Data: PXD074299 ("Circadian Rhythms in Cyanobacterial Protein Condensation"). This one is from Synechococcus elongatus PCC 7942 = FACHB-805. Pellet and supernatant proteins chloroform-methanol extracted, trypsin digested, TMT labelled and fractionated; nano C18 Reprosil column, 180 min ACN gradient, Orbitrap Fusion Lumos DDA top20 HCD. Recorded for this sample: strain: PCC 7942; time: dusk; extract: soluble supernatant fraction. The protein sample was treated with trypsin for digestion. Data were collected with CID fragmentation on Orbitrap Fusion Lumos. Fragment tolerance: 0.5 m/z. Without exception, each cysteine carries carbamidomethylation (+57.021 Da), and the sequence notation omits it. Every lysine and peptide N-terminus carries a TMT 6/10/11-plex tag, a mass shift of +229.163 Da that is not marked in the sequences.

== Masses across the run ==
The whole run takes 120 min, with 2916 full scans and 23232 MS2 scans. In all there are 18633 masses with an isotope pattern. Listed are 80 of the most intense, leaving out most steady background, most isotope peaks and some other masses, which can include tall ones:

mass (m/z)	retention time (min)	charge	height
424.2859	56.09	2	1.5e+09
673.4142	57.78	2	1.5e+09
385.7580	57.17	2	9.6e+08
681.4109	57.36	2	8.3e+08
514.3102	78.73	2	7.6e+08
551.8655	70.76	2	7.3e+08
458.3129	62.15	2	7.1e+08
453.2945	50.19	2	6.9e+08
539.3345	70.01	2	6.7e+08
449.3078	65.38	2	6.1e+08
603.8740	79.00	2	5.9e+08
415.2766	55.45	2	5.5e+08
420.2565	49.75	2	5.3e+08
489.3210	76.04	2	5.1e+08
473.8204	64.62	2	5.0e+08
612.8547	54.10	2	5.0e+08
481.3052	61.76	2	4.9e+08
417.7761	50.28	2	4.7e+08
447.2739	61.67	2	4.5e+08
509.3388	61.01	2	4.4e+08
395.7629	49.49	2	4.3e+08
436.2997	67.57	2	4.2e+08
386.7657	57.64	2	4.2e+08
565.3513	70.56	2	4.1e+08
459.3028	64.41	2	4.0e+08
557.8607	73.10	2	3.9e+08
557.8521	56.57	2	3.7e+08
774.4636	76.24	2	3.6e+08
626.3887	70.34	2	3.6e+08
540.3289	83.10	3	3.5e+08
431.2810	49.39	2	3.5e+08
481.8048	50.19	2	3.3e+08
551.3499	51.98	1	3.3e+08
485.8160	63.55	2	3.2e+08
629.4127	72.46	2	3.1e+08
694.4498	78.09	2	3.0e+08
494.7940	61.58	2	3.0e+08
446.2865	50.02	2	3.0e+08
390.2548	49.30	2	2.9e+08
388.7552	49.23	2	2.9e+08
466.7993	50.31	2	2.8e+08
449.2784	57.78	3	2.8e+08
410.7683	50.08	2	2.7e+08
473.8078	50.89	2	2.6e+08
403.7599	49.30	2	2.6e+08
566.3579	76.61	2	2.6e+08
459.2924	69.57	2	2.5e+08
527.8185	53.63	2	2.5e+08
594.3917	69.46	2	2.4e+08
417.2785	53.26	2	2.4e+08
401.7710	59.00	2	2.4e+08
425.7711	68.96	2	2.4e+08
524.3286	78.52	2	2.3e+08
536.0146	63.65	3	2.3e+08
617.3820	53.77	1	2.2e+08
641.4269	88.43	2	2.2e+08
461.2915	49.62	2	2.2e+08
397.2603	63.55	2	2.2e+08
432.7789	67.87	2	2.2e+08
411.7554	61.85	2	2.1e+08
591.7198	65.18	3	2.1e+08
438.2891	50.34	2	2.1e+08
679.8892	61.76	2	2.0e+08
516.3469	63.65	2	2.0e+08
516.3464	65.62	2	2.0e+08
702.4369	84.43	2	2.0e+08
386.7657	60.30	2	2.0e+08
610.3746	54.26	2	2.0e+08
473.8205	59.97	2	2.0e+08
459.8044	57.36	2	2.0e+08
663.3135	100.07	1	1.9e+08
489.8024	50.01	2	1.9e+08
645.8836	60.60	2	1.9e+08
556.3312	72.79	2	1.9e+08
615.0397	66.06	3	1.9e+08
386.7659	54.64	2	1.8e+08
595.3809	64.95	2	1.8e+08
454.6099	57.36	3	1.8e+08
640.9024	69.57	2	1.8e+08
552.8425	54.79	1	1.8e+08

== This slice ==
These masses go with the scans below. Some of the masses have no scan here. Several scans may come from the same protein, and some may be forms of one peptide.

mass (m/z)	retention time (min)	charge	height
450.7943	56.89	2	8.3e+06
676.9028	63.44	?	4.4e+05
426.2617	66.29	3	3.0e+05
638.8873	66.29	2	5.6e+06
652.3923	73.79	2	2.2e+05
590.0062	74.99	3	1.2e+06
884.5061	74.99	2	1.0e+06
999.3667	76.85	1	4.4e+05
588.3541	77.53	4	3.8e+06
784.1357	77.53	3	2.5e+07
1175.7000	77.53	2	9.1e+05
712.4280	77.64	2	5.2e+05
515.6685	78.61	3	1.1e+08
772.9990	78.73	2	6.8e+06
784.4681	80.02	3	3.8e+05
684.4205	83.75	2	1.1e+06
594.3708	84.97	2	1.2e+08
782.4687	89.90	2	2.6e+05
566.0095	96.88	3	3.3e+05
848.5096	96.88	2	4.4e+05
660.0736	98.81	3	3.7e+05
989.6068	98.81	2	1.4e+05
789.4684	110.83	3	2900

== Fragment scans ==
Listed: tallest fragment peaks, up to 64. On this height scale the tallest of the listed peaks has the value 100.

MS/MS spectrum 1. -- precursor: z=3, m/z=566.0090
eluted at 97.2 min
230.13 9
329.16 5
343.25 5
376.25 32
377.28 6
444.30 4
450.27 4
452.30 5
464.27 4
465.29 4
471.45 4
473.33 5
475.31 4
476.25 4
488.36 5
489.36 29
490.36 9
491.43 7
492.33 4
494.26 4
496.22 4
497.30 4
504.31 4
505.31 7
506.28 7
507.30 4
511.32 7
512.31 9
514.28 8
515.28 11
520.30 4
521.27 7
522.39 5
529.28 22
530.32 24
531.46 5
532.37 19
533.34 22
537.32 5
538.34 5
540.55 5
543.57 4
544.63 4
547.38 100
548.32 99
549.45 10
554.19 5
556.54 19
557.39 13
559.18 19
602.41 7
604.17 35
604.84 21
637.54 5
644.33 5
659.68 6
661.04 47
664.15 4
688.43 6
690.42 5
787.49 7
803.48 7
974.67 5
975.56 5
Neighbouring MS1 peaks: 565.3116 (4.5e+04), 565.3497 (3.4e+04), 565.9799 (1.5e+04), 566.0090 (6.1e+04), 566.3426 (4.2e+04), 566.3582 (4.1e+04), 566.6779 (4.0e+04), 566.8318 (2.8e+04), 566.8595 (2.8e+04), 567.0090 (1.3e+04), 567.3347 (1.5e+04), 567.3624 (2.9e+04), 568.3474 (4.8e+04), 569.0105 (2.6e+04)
Proposed peptide: SFTVMADLILK
Posterior probability: 99%
From: Photosystem I assembly protein Ycf3 (ycf3, Q31KR8)
Peak assignments:
b(3)-H2O or b(8)++: 547.38
b(10)++: 661.04
b(9)++: 604.17
y(1): 376.25
y(2): 489.36
y(2) 13C: 490.36
y(3): 602.41
y(1) 13C: 377.28
y(10)++: 690.42
a(3): 537.32
b(2): 464.27

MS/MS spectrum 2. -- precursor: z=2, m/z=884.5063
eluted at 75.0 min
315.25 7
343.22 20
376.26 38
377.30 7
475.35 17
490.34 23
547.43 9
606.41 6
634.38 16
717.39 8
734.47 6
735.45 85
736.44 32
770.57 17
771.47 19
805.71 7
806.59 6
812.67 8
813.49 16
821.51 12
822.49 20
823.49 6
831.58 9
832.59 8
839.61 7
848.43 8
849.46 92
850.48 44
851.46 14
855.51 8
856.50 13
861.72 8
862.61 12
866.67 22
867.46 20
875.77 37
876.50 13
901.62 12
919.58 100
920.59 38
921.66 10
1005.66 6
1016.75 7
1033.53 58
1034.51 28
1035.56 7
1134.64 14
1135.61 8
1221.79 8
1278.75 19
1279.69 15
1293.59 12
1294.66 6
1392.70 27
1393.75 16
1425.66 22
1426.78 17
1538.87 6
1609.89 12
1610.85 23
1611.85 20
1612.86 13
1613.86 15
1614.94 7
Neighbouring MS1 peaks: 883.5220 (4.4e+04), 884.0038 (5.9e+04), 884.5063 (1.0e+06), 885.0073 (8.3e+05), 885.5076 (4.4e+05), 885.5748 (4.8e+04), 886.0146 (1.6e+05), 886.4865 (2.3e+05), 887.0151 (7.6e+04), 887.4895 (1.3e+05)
Proposed peptide: LFGSTNPSPYVK
Posterior probability: 99%
From: Uncharacterized protein SEC0006 (SEC0006, Q8KPV2)
Peak assignments:
y(6): 919.58
b(6): 849.46
y(4) or b(5): 735.45
y(7) or b(8): 1033.53
b(6) 13C: 850.48
y(6) 13C: 920.59
y(1): 376.26
precursor-H2O++: 875.77
b(11): 1392.70
b(2): 490.34
y(11): 1425.66
y(5): 822.49
b(1): 343.22
y(10): 1278.75
y(11) 13C: 1426.78
y(2): 475.35
b(4): 634.38
b(11) 13C: 1393.75
y(10) 13C: 1279.69
y(8): 1134.64
a(6): 821.51
b(10): 1293.59
y(6)-H2O: 901.62
b(3): 547.43
b(5)-H2O: 717.39
y(8) 13C: 1135.61
y(9): 1221.79
a(1): 315.25
y(1) 13C: 377.30
b(10) 13C: 1294.66
y(5) 13C: 823.49
a(4): 606.41
a(8): 1005.66

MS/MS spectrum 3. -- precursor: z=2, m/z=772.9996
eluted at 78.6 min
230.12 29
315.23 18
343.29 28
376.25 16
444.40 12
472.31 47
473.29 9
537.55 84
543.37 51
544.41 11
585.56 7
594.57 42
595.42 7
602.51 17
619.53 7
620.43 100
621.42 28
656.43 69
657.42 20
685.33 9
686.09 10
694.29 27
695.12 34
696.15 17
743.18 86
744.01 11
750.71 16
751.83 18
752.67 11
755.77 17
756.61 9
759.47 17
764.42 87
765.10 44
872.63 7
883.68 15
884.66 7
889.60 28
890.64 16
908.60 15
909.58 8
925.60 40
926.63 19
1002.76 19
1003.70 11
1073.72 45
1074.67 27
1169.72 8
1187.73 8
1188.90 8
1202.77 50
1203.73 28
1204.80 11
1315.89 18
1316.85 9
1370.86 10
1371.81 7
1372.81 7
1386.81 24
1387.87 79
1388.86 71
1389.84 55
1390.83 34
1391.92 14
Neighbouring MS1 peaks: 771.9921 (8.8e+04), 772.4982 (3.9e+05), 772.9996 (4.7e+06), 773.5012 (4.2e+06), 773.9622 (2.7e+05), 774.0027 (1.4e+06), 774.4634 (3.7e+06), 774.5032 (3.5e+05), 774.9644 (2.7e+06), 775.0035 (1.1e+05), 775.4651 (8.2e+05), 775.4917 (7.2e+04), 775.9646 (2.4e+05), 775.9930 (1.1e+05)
Proposed peptide: IEAIIRPFK
Posterior probability: 99%
From: Nitrogen regulatory protein P-II (glnB, P0A3F4)
Peak assignments:
y(3): 620.43
precursor-H2O++: 764.42
y(7)++: 537.55
b(4): 656.43
b(3): 543.37
y(8): 1202.77
b(2): 472.31
y(7): 1073.72
b(6): 925.60
y(8) 13C: 1203.73
y(5): 889.60
b(1): 343.29
y(3) 13C: 621.42
y(7) 13C: 1074.67
b(4) 13C: 657.42
y(6): 1002.76
b(6) 13C: 926.63
a(1): 315.23
y(4)-NH3: 759.47
y(1): 376.25
y(5) 13C: 890.64
b(6)-NH3: 908.60
a(2): 444.40
b(3) 13C: 544.41
y(6) 13C: 1003.70
b(2) 13C: 473.29
b(8): 1169.72
b(6)-NH3 13C: 909.58
y(5)-NH3: 872.63
b(8)++: 585.56

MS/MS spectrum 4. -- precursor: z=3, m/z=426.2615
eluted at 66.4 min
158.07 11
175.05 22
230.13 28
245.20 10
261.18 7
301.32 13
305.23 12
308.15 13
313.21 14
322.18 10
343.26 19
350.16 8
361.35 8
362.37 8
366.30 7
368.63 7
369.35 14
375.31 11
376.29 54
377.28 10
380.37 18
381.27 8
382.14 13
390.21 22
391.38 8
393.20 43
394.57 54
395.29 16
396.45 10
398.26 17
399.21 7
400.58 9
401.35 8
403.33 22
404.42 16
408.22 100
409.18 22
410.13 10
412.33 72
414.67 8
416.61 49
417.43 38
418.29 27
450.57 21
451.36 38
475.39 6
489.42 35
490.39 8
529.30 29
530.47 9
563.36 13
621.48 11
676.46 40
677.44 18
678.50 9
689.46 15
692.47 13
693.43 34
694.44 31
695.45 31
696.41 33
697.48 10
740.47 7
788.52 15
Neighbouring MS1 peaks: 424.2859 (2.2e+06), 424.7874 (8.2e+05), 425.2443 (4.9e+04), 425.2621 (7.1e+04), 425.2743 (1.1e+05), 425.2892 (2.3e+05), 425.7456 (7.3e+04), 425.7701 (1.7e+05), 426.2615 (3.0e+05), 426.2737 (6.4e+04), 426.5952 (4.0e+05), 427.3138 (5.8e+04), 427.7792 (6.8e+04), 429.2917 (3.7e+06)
Proposed peptide: AGMAEVIK
Posterior probability: 90%
From: 3-dehydroquinate synthase (aroB, Q5N3D4)
Peak assignments:
y(1): 376.29
b(6)++ or y(5)++: 394.57
b(7)++: 451.36
y(2): 489.42
y(5) or b(6): 788.52
b(5): 689.46
b(1): 301.32
y(1) 13C: 377.28
y(2) 13C: 490.39

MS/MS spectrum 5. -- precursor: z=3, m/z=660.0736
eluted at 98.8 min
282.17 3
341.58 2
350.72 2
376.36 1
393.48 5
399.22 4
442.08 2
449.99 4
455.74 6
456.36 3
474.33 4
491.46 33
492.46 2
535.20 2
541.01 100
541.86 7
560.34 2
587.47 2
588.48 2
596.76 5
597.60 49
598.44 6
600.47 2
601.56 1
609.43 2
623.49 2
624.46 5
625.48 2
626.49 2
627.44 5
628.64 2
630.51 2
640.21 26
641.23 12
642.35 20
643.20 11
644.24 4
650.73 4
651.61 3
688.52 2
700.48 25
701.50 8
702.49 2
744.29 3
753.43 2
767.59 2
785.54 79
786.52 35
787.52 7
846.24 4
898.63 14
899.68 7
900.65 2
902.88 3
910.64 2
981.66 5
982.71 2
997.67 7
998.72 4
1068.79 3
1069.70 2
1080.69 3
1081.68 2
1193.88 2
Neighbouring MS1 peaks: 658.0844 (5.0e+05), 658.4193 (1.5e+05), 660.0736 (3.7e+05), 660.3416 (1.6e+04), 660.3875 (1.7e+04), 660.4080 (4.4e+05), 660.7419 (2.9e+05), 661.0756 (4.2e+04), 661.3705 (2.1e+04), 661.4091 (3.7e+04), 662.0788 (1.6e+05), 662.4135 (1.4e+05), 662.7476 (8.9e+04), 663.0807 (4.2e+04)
Proposed peptide: GLQTAPIAVLPTLWLR
Posterior probability: 99%
From: Uncharacterized protein SEC0006 (SEC0006, Q8KPV2)
Peak assignments:
b(9)++: 541.01
y(6): 785.54
b(10)++: 597.60
y(6) 13C: 786.52
b(8)++: 491.46
y(11)++: 640.21
b(5): 700.48
y(7): 898.63
b(5) 13C: 701.50
y(7) 13C: 899.68
y(8): 997.67
y(6)++: 393.48
b(8): 981.66
y(3): 474.33
y(8) 13C: 998.72
b(14)++: 846.24
y(7)++: 449.99
y(9): 1068.79
b(9): 1080.69
y(3)-H2O: 456.36
b(9) 13C: 1081.68
y(4): 587.47
y(9) 13C: 1069.70
b(8) 13C: 982.71
b(7): 910.64

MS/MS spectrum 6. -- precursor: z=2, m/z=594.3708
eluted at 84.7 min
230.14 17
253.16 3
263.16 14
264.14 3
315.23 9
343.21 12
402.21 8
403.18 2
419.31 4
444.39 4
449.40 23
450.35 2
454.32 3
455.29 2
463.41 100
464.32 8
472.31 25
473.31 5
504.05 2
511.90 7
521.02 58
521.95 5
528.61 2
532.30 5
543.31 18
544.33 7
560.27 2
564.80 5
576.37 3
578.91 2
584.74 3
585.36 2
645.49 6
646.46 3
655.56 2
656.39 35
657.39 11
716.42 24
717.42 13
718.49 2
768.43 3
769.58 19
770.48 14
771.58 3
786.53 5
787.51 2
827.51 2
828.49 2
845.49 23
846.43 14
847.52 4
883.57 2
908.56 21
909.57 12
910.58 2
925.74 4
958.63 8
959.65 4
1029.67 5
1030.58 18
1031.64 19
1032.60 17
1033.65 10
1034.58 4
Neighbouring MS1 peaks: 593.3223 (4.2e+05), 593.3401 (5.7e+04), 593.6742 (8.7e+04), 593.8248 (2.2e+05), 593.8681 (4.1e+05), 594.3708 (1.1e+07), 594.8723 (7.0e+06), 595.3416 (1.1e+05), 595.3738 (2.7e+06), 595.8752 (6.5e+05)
Against scan 3, the neutral mass is about 357.26 Da lighter. Shared peaks include that scan's b(1), b(2), b(3), b(4) and b(6). Shifted by that mass: scan 3's y(3) to 263.16 (y(2) here), y(5) to 532.30 (y(4) here), y(6) to 645.49 (y(5) here), y(7) to 716.42 (y(6) here), y(8) to 845.49 (y(7) here).
Proposed peptide: IEAIIRPF
Posterior probability: 99%
From: Nitrogen regulatory protein P-II (glnB, P0A3F4)
Peak assignments:
b(6)++: 463.41
b(4): 656.39
b(2): 472.31
y(6): 716.42
y(7): 845.49
b(6)-NH3: 908.56
b(5): 769.58
b(3): 543.31
y(2): 263.16
y(7) 13C: 846.43
y(6) 13C: 717.42
b(6)-NH3 13C: 909.57
b(1): 343.21
b(4) 13C: 657.39
a(1): 315.23
y(3)-NH3: 402.21
b(3) 13C: 544.33
y(5): 645.49
y(4): 532.30
b(2) 13C: 473.31
b(6): 925.74
y(3): 419.31
a(2): 444.39
b(2)-H2O: 454.32
y(5) 13C: 646.46
precursor-H2O++: 585.36
y(7)-H2O: 827.51
y(3)-NH3 13C: 403.18

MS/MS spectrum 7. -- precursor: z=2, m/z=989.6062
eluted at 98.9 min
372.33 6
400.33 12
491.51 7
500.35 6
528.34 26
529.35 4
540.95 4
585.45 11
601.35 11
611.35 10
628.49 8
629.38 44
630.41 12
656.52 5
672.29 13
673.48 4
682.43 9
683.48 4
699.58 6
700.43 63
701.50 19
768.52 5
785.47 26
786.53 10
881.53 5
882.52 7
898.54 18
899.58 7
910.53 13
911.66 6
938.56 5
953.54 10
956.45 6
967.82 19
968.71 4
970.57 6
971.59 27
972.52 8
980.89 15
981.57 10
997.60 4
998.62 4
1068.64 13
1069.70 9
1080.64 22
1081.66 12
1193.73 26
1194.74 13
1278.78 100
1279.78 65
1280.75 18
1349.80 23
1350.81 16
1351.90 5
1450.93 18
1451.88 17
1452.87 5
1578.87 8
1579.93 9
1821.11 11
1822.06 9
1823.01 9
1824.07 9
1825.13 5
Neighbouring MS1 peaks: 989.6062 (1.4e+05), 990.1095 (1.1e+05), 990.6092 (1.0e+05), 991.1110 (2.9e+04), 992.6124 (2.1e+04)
The same neutral mass as scan 5, at another charge and at about the same time. The peaks in common include that scan's b(5), b(7), b(8), b(9), y(6), y(7), y(8) and y(9).
Proposed peptide: GLQTAPIAVLPTLWLR
Posterior probability: 99%
From: Uncharacterized protein SEC0006 (SEC0006, Q8KPV2)
Peak assignments:
y(11): 1278.78
y(11) 13C: 1279.78
b(5): 700.43
b(4): 629.38
b(10): 1193.73
y(6): 785.47
b(3): 528.34
y(12): 1349.80
b(9): 1080.64
b(5) 13C: 701.50
y(7): 898.54
y(13): 1450.93
y(13) 13C: 1451.88
y(12) 13C: 1350.81
precursor-H2O++: 980.89
b(10) 13C: 1194.74
y(9): 1068.64
b(7): 910.53
b(2): 400.33
b(9) 13C: 1081.66
b(4) 13C: 630.41
a(4): 601.35
b(8): 981.57
b(4)-H2O: 611.35
y(6) 13C: 786.53
b(5)-H2O: 682.43
y(14) 13C: 1579.93
y(9) 13C: 1069.70
y(14): 1578.87
y(7) 13C: 899.58
a(7): 882.52
a(3): 500.35
b(7) 13C: 911.66
a(2): 372.33
y(6)-NH3: 768.52
y(7)-NH3: 881.53
y(8): 997.60
b(3) 13C: 529.35

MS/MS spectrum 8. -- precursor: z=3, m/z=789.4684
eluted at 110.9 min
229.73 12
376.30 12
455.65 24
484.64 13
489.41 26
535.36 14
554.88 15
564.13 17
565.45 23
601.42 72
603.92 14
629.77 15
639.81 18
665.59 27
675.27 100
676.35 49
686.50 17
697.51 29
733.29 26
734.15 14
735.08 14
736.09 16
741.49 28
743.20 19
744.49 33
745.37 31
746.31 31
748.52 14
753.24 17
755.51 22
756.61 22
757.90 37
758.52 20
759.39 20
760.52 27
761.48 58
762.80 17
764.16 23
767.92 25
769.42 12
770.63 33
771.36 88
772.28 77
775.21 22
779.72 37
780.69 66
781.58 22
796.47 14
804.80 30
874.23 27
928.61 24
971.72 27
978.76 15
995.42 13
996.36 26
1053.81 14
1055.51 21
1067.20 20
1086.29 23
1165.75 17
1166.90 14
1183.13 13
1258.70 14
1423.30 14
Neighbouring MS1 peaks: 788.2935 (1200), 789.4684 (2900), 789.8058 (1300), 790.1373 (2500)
Proposed peptide: AVPVTVIQAGP[Oxidation]CPITQIK
Posterior probability: 40%
Other candidates: another sequence or form (prob. 60%)
From: Large ribosomal subunit protein uL3 (rplC, Q31L07), if the peptide is right
Peak assignments:
y(8)++: 601.42
b(5): 697.51
y(10)++: 665.59
y(2): 489.41
b(17)++: 996.36
y(6): 928.61
b(13)-H2O++: 759.39
b(11)++: 639.81
b(10): 1165.75
y(9)++: 629.77
b(9)++: 554.88
b(6): 796.47
b(10) 13C: 1166.90
y(9): 1258.70
y(1): 376.30

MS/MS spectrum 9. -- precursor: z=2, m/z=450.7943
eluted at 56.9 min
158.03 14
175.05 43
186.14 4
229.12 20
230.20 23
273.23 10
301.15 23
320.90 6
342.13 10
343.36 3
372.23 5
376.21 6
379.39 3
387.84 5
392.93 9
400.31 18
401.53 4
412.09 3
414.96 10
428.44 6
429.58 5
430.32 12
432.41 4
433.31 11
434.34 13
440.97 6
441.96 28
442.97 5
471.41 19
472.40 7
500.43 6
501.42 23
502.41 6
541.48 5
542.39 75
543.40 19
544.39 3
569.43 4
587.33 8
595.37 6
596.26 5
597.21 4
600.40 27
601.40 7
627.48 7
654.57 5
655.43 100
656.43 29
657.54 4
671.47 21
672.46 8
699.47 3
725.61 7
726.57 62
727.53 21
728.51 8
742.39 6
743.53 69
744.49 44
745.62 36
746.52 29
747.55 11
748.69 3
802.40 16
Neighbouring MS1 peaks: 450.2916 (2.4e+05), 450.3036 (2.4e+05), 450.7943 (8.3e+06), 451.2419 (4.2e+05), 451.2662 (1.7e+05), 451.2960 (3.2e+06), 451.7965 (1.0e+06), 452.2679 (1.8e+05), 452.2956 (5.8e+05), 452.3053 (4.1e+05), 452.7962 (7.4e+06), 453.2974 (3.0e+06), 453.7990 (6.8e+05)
Proposed peptide: AVAAIAR
Posterior probability: 99%
From: N5-carboxyaminoimidazole ribonucleotide synthase (purK, Q54975)
Peak assignments:
b(5): 655.43
b(4): 542.39
b(6): 726.57
y(1): 175.05
b(5) 13C: 656.43
precursor-H2O++: 441.96
y(6): 600.40
y(5): 501.42
b(1): 301.15
b(6) 13C: 727.53
y(2)-NH3: 229.12
b(4) 13C: 543.40
b(3): 471.41
b(2): 400.31
y(1)-NH3: 158.03
y(4): 430.32
a(1): 273.23
a(5): 627.48
b(3) 13C: 472.40
y(6) 13C: 601.40
y(5) 13C: 502.41
a(2): 372.23

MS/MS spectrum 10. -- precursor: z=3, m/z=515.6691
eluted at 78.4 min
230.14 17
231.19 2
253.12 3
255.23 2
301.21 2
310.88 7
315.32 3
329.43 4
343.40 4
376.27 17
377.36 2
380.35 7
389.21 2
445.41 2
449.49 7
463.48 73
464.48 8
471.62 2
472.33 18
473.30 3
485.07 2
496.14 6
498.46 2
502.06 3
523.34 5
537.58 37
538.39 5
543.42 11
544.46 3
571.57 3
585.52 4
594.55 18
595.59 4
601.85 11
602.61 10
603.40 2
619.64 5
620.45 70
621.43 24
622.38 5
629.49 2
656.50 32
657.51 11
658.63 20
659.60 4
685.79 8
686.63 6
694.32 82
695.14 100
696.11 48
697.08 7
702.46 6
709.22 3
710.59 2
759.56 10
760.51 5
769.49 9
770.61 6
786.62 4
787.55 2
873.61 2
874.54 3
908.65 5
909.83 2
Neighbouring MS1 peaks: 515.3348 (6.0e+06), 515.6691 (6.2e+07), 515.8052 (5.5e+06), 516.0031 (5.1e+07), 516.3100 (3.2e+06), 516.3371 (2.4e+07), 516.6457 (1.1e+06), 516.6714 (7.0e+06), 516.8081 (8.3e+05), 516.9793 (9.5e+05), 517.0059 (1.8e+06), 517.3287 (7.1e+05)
The same neutral mass as scan 3, at another charge and at about the same time. Recurring here: scan 3's b(1), b(2), b(3), b(4), b(8)++, y(1), y(3) and y(7)++.
Proposed peptide: IEAIIRPFK
Posterior probability: 99%
From: Nitrogen regulatory protein P-II (glnB, P0A3F4)
Peak assignments:
b(6)++: 463.48
y(3): 620.45
y(7)++: 537.58
b(4): 656.50
y(3) 13C: 621.43
b(2): 472.33
y(1): 376.27
b(3): 543.42
y(8)++: 601.85
b(4) 13C: 657.51
y(4)-NH3: 759.56
b(5): 769.49
y(2): 523.34
b(6)-NH3: 908.65
y(4)-NH3 13C: 760.51
b(1): 343.40
b(8)++: 585.52
b(2) 13C: 473.30
a(1): 315.32
y(6)++: 502.06
b(3) 13C: 544.46
y(1) 13C: 377.36
b(6)-NH3 13C: 909.83

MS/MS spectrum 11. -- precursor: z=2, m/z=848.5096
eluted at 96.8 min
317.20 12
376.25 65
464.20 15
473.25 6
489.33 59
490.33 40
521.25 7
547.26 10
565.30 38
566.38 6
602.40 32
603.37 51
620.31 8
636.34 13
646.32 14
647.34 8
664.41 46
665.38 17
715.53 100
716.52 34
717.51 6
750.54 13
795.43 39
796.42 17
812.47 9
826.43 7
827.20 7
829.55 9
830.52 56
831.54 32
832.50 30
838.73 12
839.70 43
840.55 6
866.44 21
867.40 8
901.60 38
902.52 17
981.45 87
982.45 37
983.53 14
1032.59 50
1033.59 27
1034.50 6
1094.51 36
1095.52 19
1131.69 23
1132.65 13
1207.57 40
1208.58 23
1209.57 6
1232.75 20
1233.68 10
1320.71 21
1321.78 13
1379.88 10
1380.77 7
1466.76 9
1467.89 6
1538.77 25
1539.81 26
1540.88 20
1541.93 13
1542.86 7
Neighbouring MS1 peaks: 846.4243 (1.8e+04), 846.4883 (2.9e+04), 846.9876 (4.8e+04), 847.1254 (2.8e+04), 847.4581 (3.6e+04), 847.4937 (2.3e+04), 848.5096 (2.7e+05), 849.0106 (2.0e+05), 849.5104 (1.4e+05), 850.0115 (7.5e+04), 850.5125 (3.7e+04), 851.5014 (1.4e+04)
Same neutral mass as scan 1, in a different charge state and at about the same time. Recurring here: scan 1's b(2), y(1), y(2) and y(3).
Proposed peptide: SFTVMADLILK
Posterior probability: 99%
From: Photosystem I assembly protein Ycf3 (ycf3, Q31KR8)
Peak assignments:
y(4): 715.53
b(7): 981.45
y(1): 376.25
y(2): 489.33
y(5): 830.52
y(7): 1032.59
b(4): 664.41
precursor-H2O++: 839.70
b(9): 1207.57
b(5): 795.43
y(6): 901.60
b(3): 565.30
b(7) 13C: 982.45
b(8): 1094.51
y(4) 13C: 716.52
y(5) 13C: 831.54
y(3): 602.40
y(7) 13C: 1033.59
b(9) 13C: 1208.58
y(8): 1131.69
b(10): 1320.71
b(6): 866.44
y(9): 1232.75
b(8) 13C: 1095.52
y(6) 13C: 902.52
b(5) 13C: 796.42
b(4) 13C: 665.38
b(2): 464.20
b(4)-H2O: 646.32
b(10) 13C: 1321.78
y(8) 13C: 1132.65
a(4): 636.34
b(1): 317.20
y(9) 13C: 1233.68
b(3)-H2O: 547.26
y(10): 1379.88
y(5)-H2O: 812.47
b(6) 13C: 867.40
y(10) 13C: 1380.77

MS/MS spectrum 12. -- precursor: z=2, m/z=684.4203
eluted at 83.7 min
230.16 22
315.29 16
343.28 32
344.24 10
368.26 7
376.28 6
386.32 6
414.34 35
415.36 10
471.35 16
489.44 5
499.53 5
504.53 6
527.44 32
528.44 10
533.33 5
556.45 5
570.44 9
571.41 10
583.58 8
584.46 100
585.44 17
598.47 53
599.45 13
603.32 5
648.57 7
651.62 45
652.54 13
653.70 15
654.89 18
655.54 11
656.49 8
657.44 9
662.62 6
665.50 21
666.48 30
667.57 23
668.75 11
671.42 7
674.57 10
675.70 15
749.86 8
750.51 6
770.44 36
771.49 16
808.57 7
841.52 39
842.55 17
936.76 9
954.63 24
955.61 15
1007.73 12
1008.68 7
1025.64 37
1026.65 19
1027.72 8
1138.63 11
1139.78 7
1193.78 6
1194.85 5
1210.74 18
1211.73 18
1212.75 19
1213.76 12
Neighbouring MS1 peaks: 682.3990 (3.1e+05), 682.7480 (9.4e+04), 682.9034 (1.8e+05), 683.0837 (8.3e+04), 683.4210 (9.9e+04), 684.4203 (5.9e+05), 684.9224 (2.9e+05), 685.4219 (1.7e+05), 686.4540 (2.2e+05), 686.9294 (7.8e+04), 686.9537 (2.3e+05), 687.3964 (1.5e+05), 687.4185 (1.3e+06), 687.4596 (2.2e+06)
Proposed peptide: LAIAPLQAWR
Posterior probability: 99%
From: Probable molybdenum cofactor guanylyltransferase (mobA, O06866)
Peak assignments:
b(4): 598.47
y(7): 841.52
y(9): 1025.64
y(6): 770.44
b(2): 414.34
b(3): 527.44
b(1): 343.28
y(8): 954.63
y(9) 13C: 1026.65
y(7) 13C: 842.55
y(6) 13C: 771.49
a(1): 315.29
precursor-H2O++: 675.70
y(8) 13C: 955.61
b(4) 13C: 599.45
b(8): 1007.73
b(3) 13C: 528.44
b(2) 13C: 415.36
b(7): 936.76
a(4): 570.44
b(6): 808.57
b(9): 1193.78
a(2): 386.32
b(9) 13C: 1194.85
a(3): 499.53

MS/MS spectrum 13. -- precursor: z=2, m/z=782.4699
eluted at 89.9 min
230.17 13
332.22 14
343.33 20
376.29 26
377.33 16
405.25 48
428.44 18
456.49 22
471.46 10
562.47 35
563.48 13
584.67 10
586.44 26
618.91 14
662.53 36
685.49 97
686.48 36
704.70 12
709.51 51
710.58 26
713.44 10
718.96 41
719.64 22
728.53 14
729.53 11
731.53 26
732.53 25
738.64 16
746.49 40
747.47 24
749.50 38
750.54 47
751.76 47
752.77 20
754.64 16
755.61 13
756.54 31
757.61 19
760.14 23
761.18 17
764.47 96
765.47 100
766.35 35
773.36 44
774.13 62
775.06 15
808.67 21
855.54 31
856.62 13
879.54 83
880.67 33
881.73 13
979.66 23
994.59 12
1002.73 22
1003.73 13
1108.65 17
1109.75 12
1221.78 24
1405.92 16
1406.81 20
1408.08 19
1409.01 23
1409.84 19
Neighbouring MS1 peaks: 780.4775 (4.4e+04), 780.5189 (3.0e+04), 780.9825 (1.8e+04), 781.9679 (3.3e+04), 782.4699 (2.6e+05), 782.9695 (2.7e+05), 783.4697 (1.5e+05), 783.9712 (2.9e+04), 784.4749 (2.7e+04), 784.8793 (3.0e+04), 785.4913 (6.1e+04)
Proposed peptide: LLNDAVFWK
Posterior probability: 99%
From: ABC-type sugar transport systems permease components-like (Synpcc7942_0526, Q31QW1)
Peak assignments:
b(4): 685.49
y(5): 879.54
y(3): 709.51
precursor-H2O++: 773.36
b(4) 13C: 686.48
y(2): 562.47
y(5) 13C: 880.67
b(5): 756.54
b(6): 855.54
y(3) 13C: 710.58
y(1): 376.29
y(8): 1221.78
b(7): 1002.73
b(2): 456.49
y(4): 808.67
b(1): 343.33
b(5) 13C: 757.61
a(2): 428.44
y(7): 1108.65
a(5): 728.53
b(7) 13C: 1003.73
b(6) 13C: 856.62
y(2) 13C: 563.48
y(6): 994.59
y(7) 13C: 1109.75

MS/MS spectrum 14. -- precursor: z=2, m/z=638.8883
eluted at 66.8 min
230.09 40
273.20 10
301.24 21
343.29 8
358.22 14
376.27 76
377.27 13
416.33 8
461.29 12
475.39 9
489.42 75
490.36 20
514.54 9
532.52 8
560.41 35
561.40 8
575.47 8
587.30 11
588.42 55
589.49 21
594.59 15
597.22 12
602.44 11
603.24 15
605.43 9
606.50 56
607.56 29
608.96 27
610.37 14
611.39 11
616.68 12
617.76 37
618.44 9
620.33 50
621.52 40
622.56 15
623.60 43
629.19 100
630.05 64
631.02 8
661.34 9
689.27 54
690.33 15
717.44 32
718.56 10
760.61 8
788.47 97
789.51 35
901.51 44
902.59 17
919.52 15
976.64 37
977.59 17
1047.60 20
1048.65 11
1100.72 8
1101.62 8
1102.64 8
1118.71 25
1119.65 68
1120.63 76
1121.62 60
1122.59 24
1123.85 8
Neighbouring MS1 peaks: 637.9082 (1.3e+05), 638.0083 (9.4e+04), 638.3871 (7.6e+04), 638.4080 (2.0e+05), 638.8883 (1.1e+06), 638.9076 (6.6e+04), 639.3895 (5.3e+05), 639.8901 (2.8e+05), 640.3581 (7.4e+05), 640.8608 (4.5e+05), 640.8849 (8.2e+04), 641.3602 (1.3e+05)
The same neutral mass as scan 4, at another charge and at about the same time. The peaks in common include that scan's b(1), b(5) and y(1).
Proposed peptide: AGMAEVIK
Posterior probability: 99%
From: 3-dehydroquinate synthase (aroB, Q5N3D4)
Peak assignments:
y(5): 788.47
y(1): 376.27
y(2) or b(3): 489.42
y(3): 588.42
b(5): 689.27
b(7): 901.51
y(7): 976.64
b(4): 560.41
y(5) 13C: 789.51
y(4): 717.44
b(1): 301.24
y(3) 13C: 589.49
y(7) 13C: 977.59
b(7) 13C: 902.59
y(6): 919.52
b(5) 13C: 690.33
b(2): 358.22
y(1) 13C: 377.27
a(3): 461.29
a(1): 273.20
y(4) 13C: 718.56
a(5): 661.34
b(4) 13C: 561.40

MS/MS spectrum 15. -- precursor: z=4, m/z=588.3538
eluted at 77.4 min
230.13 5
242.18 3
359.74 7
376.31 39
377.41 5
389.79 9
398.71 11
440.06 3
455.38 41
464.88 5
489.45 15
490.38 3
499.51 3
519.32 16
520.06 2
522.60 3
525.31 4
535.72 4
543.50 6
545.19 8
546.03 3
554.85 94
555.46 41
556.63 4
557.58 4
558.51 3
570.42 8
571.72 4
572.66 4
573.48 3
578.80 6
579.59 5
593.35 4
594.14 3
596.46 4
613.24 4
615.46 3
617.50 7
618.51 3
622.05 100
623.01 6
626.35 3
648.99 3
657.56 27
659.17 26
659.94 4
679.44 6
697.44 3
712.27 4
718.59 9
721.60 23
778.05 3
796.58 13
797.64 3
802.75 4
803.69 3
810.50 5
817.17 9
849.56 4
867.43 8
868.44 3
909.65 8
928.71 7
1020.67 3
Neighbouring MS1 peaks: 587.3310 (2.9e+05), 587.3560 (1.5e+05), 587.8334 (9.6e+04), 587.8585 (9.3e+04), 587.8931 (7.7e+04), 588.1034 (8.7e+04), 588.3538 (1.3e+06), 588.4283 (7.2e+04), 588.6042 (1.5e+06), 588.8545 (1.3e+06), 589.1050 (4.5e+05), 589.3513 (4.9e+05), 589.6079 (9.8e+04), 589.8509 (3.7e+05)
Proposed peptide: AVPVTVIQAGPCPITQIK
Posterior probability: 99%
From: Large ribosomal subunit protein uL3 (rplC, Q31L07)
Peak assignments:
y(9)++: 622.05
b(9)++: 554.85
b(7)++: 455.38
y(1): 376.31
y(10)++: 657.56
y(11)++: 721.60
y(2): 489.45
b(6): 796.58
y(4): 718.59
b(14)++: 817.17
b(7): 909.65
y(3): 617.50
y(6): 928.71
y(1) 13C: 377.41
b(4): 596.46
b(8)-NH3: 1020.67
b(5): 697.44
b(6) 13C: 797.64
y(2) 13C: 490.38
y(12)++: 778.05
y(3) 13C: 618.51

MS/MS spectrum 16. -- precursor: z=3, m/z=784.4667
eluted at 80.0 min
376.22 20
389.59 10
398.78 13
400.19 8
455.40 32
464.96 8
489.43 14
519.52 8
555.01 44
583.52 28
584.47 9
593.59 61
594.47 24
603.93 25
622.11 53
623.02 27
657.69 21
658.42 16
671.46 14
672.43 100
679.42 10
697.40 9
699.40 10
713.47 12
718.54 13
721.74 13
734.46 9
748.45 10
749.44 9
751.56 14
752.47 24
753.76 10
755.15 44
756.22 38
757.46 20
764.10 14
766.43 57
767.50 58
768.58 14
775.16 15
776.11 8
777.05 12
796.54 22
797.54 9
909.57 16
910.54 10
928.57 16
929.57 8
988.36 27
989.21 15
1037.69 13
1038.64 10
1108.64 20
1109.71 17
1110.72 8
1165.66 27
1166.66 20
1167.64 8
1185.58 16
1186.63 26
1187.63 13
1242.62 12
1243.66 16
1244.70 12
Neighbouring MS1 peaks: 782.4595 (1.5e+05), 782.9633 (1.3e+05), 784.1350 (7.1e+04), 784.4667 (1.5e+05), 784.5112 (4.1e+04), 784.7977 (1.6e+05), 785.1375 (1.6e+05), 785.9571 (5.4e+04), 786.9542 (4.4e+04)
Proposed peptide: AVPVTVIQAGPCPITQIK selected as M+1
Posterior probability: 85%
Other candidates: another sequence or form (prob. 15%)
From: Large ribosomal subunit protein uL3 (rplC, Q31L07)
Peak assignments:
y(8)++: 593.59
y(9)++: 622.11
b(9)++: 555.01
b(7)++: 455.40
b(10)++: 583.52
b(10): 1165.66
b(17)++: 988.36
b(6): 796.54
y(10)++: 657.69
y(1): 376.22
b(9): 1108.64
b(10) 13C: 1166.66
b(9) 13C: 1109.71
y(6): 928.57
y(8): 1185.58
b(7): 909.57
b(13)-H2O++: 751.56
y(2): 489.43
b(8): 1037.69
y(11)++: 721.74
y(4): 718.54
y(9): 1242.62
b(7) 13C: 910.54
b(5)-H2O: 679.42
b(8) 13C: 1038.64
b(5): 697.40
b(6) 13C: 797.54
b(2): 400.19
y(6) 13C: 929.57
y(6)++: 464.96

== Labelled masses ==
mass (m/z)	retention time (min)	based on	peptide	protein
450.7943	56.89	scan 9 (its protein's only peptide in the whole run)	AVAAIAR	purK (rests on one peptide)
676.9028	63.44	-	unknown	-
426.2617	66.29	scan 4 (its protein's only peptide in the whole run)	AGMAEVIK	aroB (rests on one peptide)
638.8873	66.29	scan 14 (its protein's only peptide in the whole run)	AGMAEVIK	aroB (rests on one peptide)
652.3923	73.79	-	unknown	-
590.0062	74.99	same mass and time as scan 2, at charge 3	LFGSTNPSPYVK	Uncharacterized protein SEC0006 (Q8KPV2)
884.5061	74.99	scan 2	LFGSTNPSPYVK	Uncharacterized protein SEC0006 (Q8KPV2)
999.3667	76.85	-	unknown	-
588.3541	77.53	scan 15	AVPVTVIQAGPCPITQIK	rplC
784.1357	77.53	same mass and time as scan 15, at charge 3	AVPVTVIQAGPCPITQIK	rplC
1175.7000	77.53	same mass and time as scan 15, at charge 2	AVPVTVIQAGPCPITQIK	rplC
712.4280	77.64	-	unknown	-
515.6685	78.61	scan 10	IEAIIRPFK	glnB
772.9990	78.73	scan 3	IEAIIRPFK	glnB
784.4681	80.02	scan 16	AVPVTVIQAGPCPITQIK selected as M+1	rplC
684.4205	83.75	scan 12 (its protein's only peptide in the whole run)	LAIAPLQAWR	mobA (rests on one peptide)
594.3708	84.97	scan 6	IEAIIRPF	glnB
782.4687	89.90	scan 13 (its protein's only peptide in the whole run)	LLNDAVFWK	ABC-type sugar transport systems permease components-like (Q31QW1) (rests on one peptide)
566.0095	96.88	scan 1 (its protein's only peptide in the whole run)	SFTVMADLILK	ycf3 (rests on one peptide)
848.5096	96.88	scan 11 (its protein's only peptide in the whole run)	SFTVMADLILK	ycf3 (rests on one peptide)
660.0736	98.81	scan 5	GLQTAPIAVLPTLWLR	Uncharacterized protein SEC0006 (Q8KPV2)
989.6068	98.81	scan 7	GLQTAPIAVLPTLWLR	Uncharacterized protein SEC0006 (Q8KPV2)
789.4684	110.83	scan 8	AVPVTVIQAGP[Oxidation]CPITQIK (only a guess)	rplC, if the peptide is right

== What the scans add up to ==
- Scans 2, 5 and 7: 2 peptides of Uncharacterized protein SEC0006 (SEC0006, Q8KPV2). These scans cover residues 209-224 and 282-293 of its 893 residues.
- Scans 3, 6 and 10: 2 peptides of Nitrogen regulatory protein P-II (glnB, P0A3F4). These scans cover residues 4-12 of its 112 residues.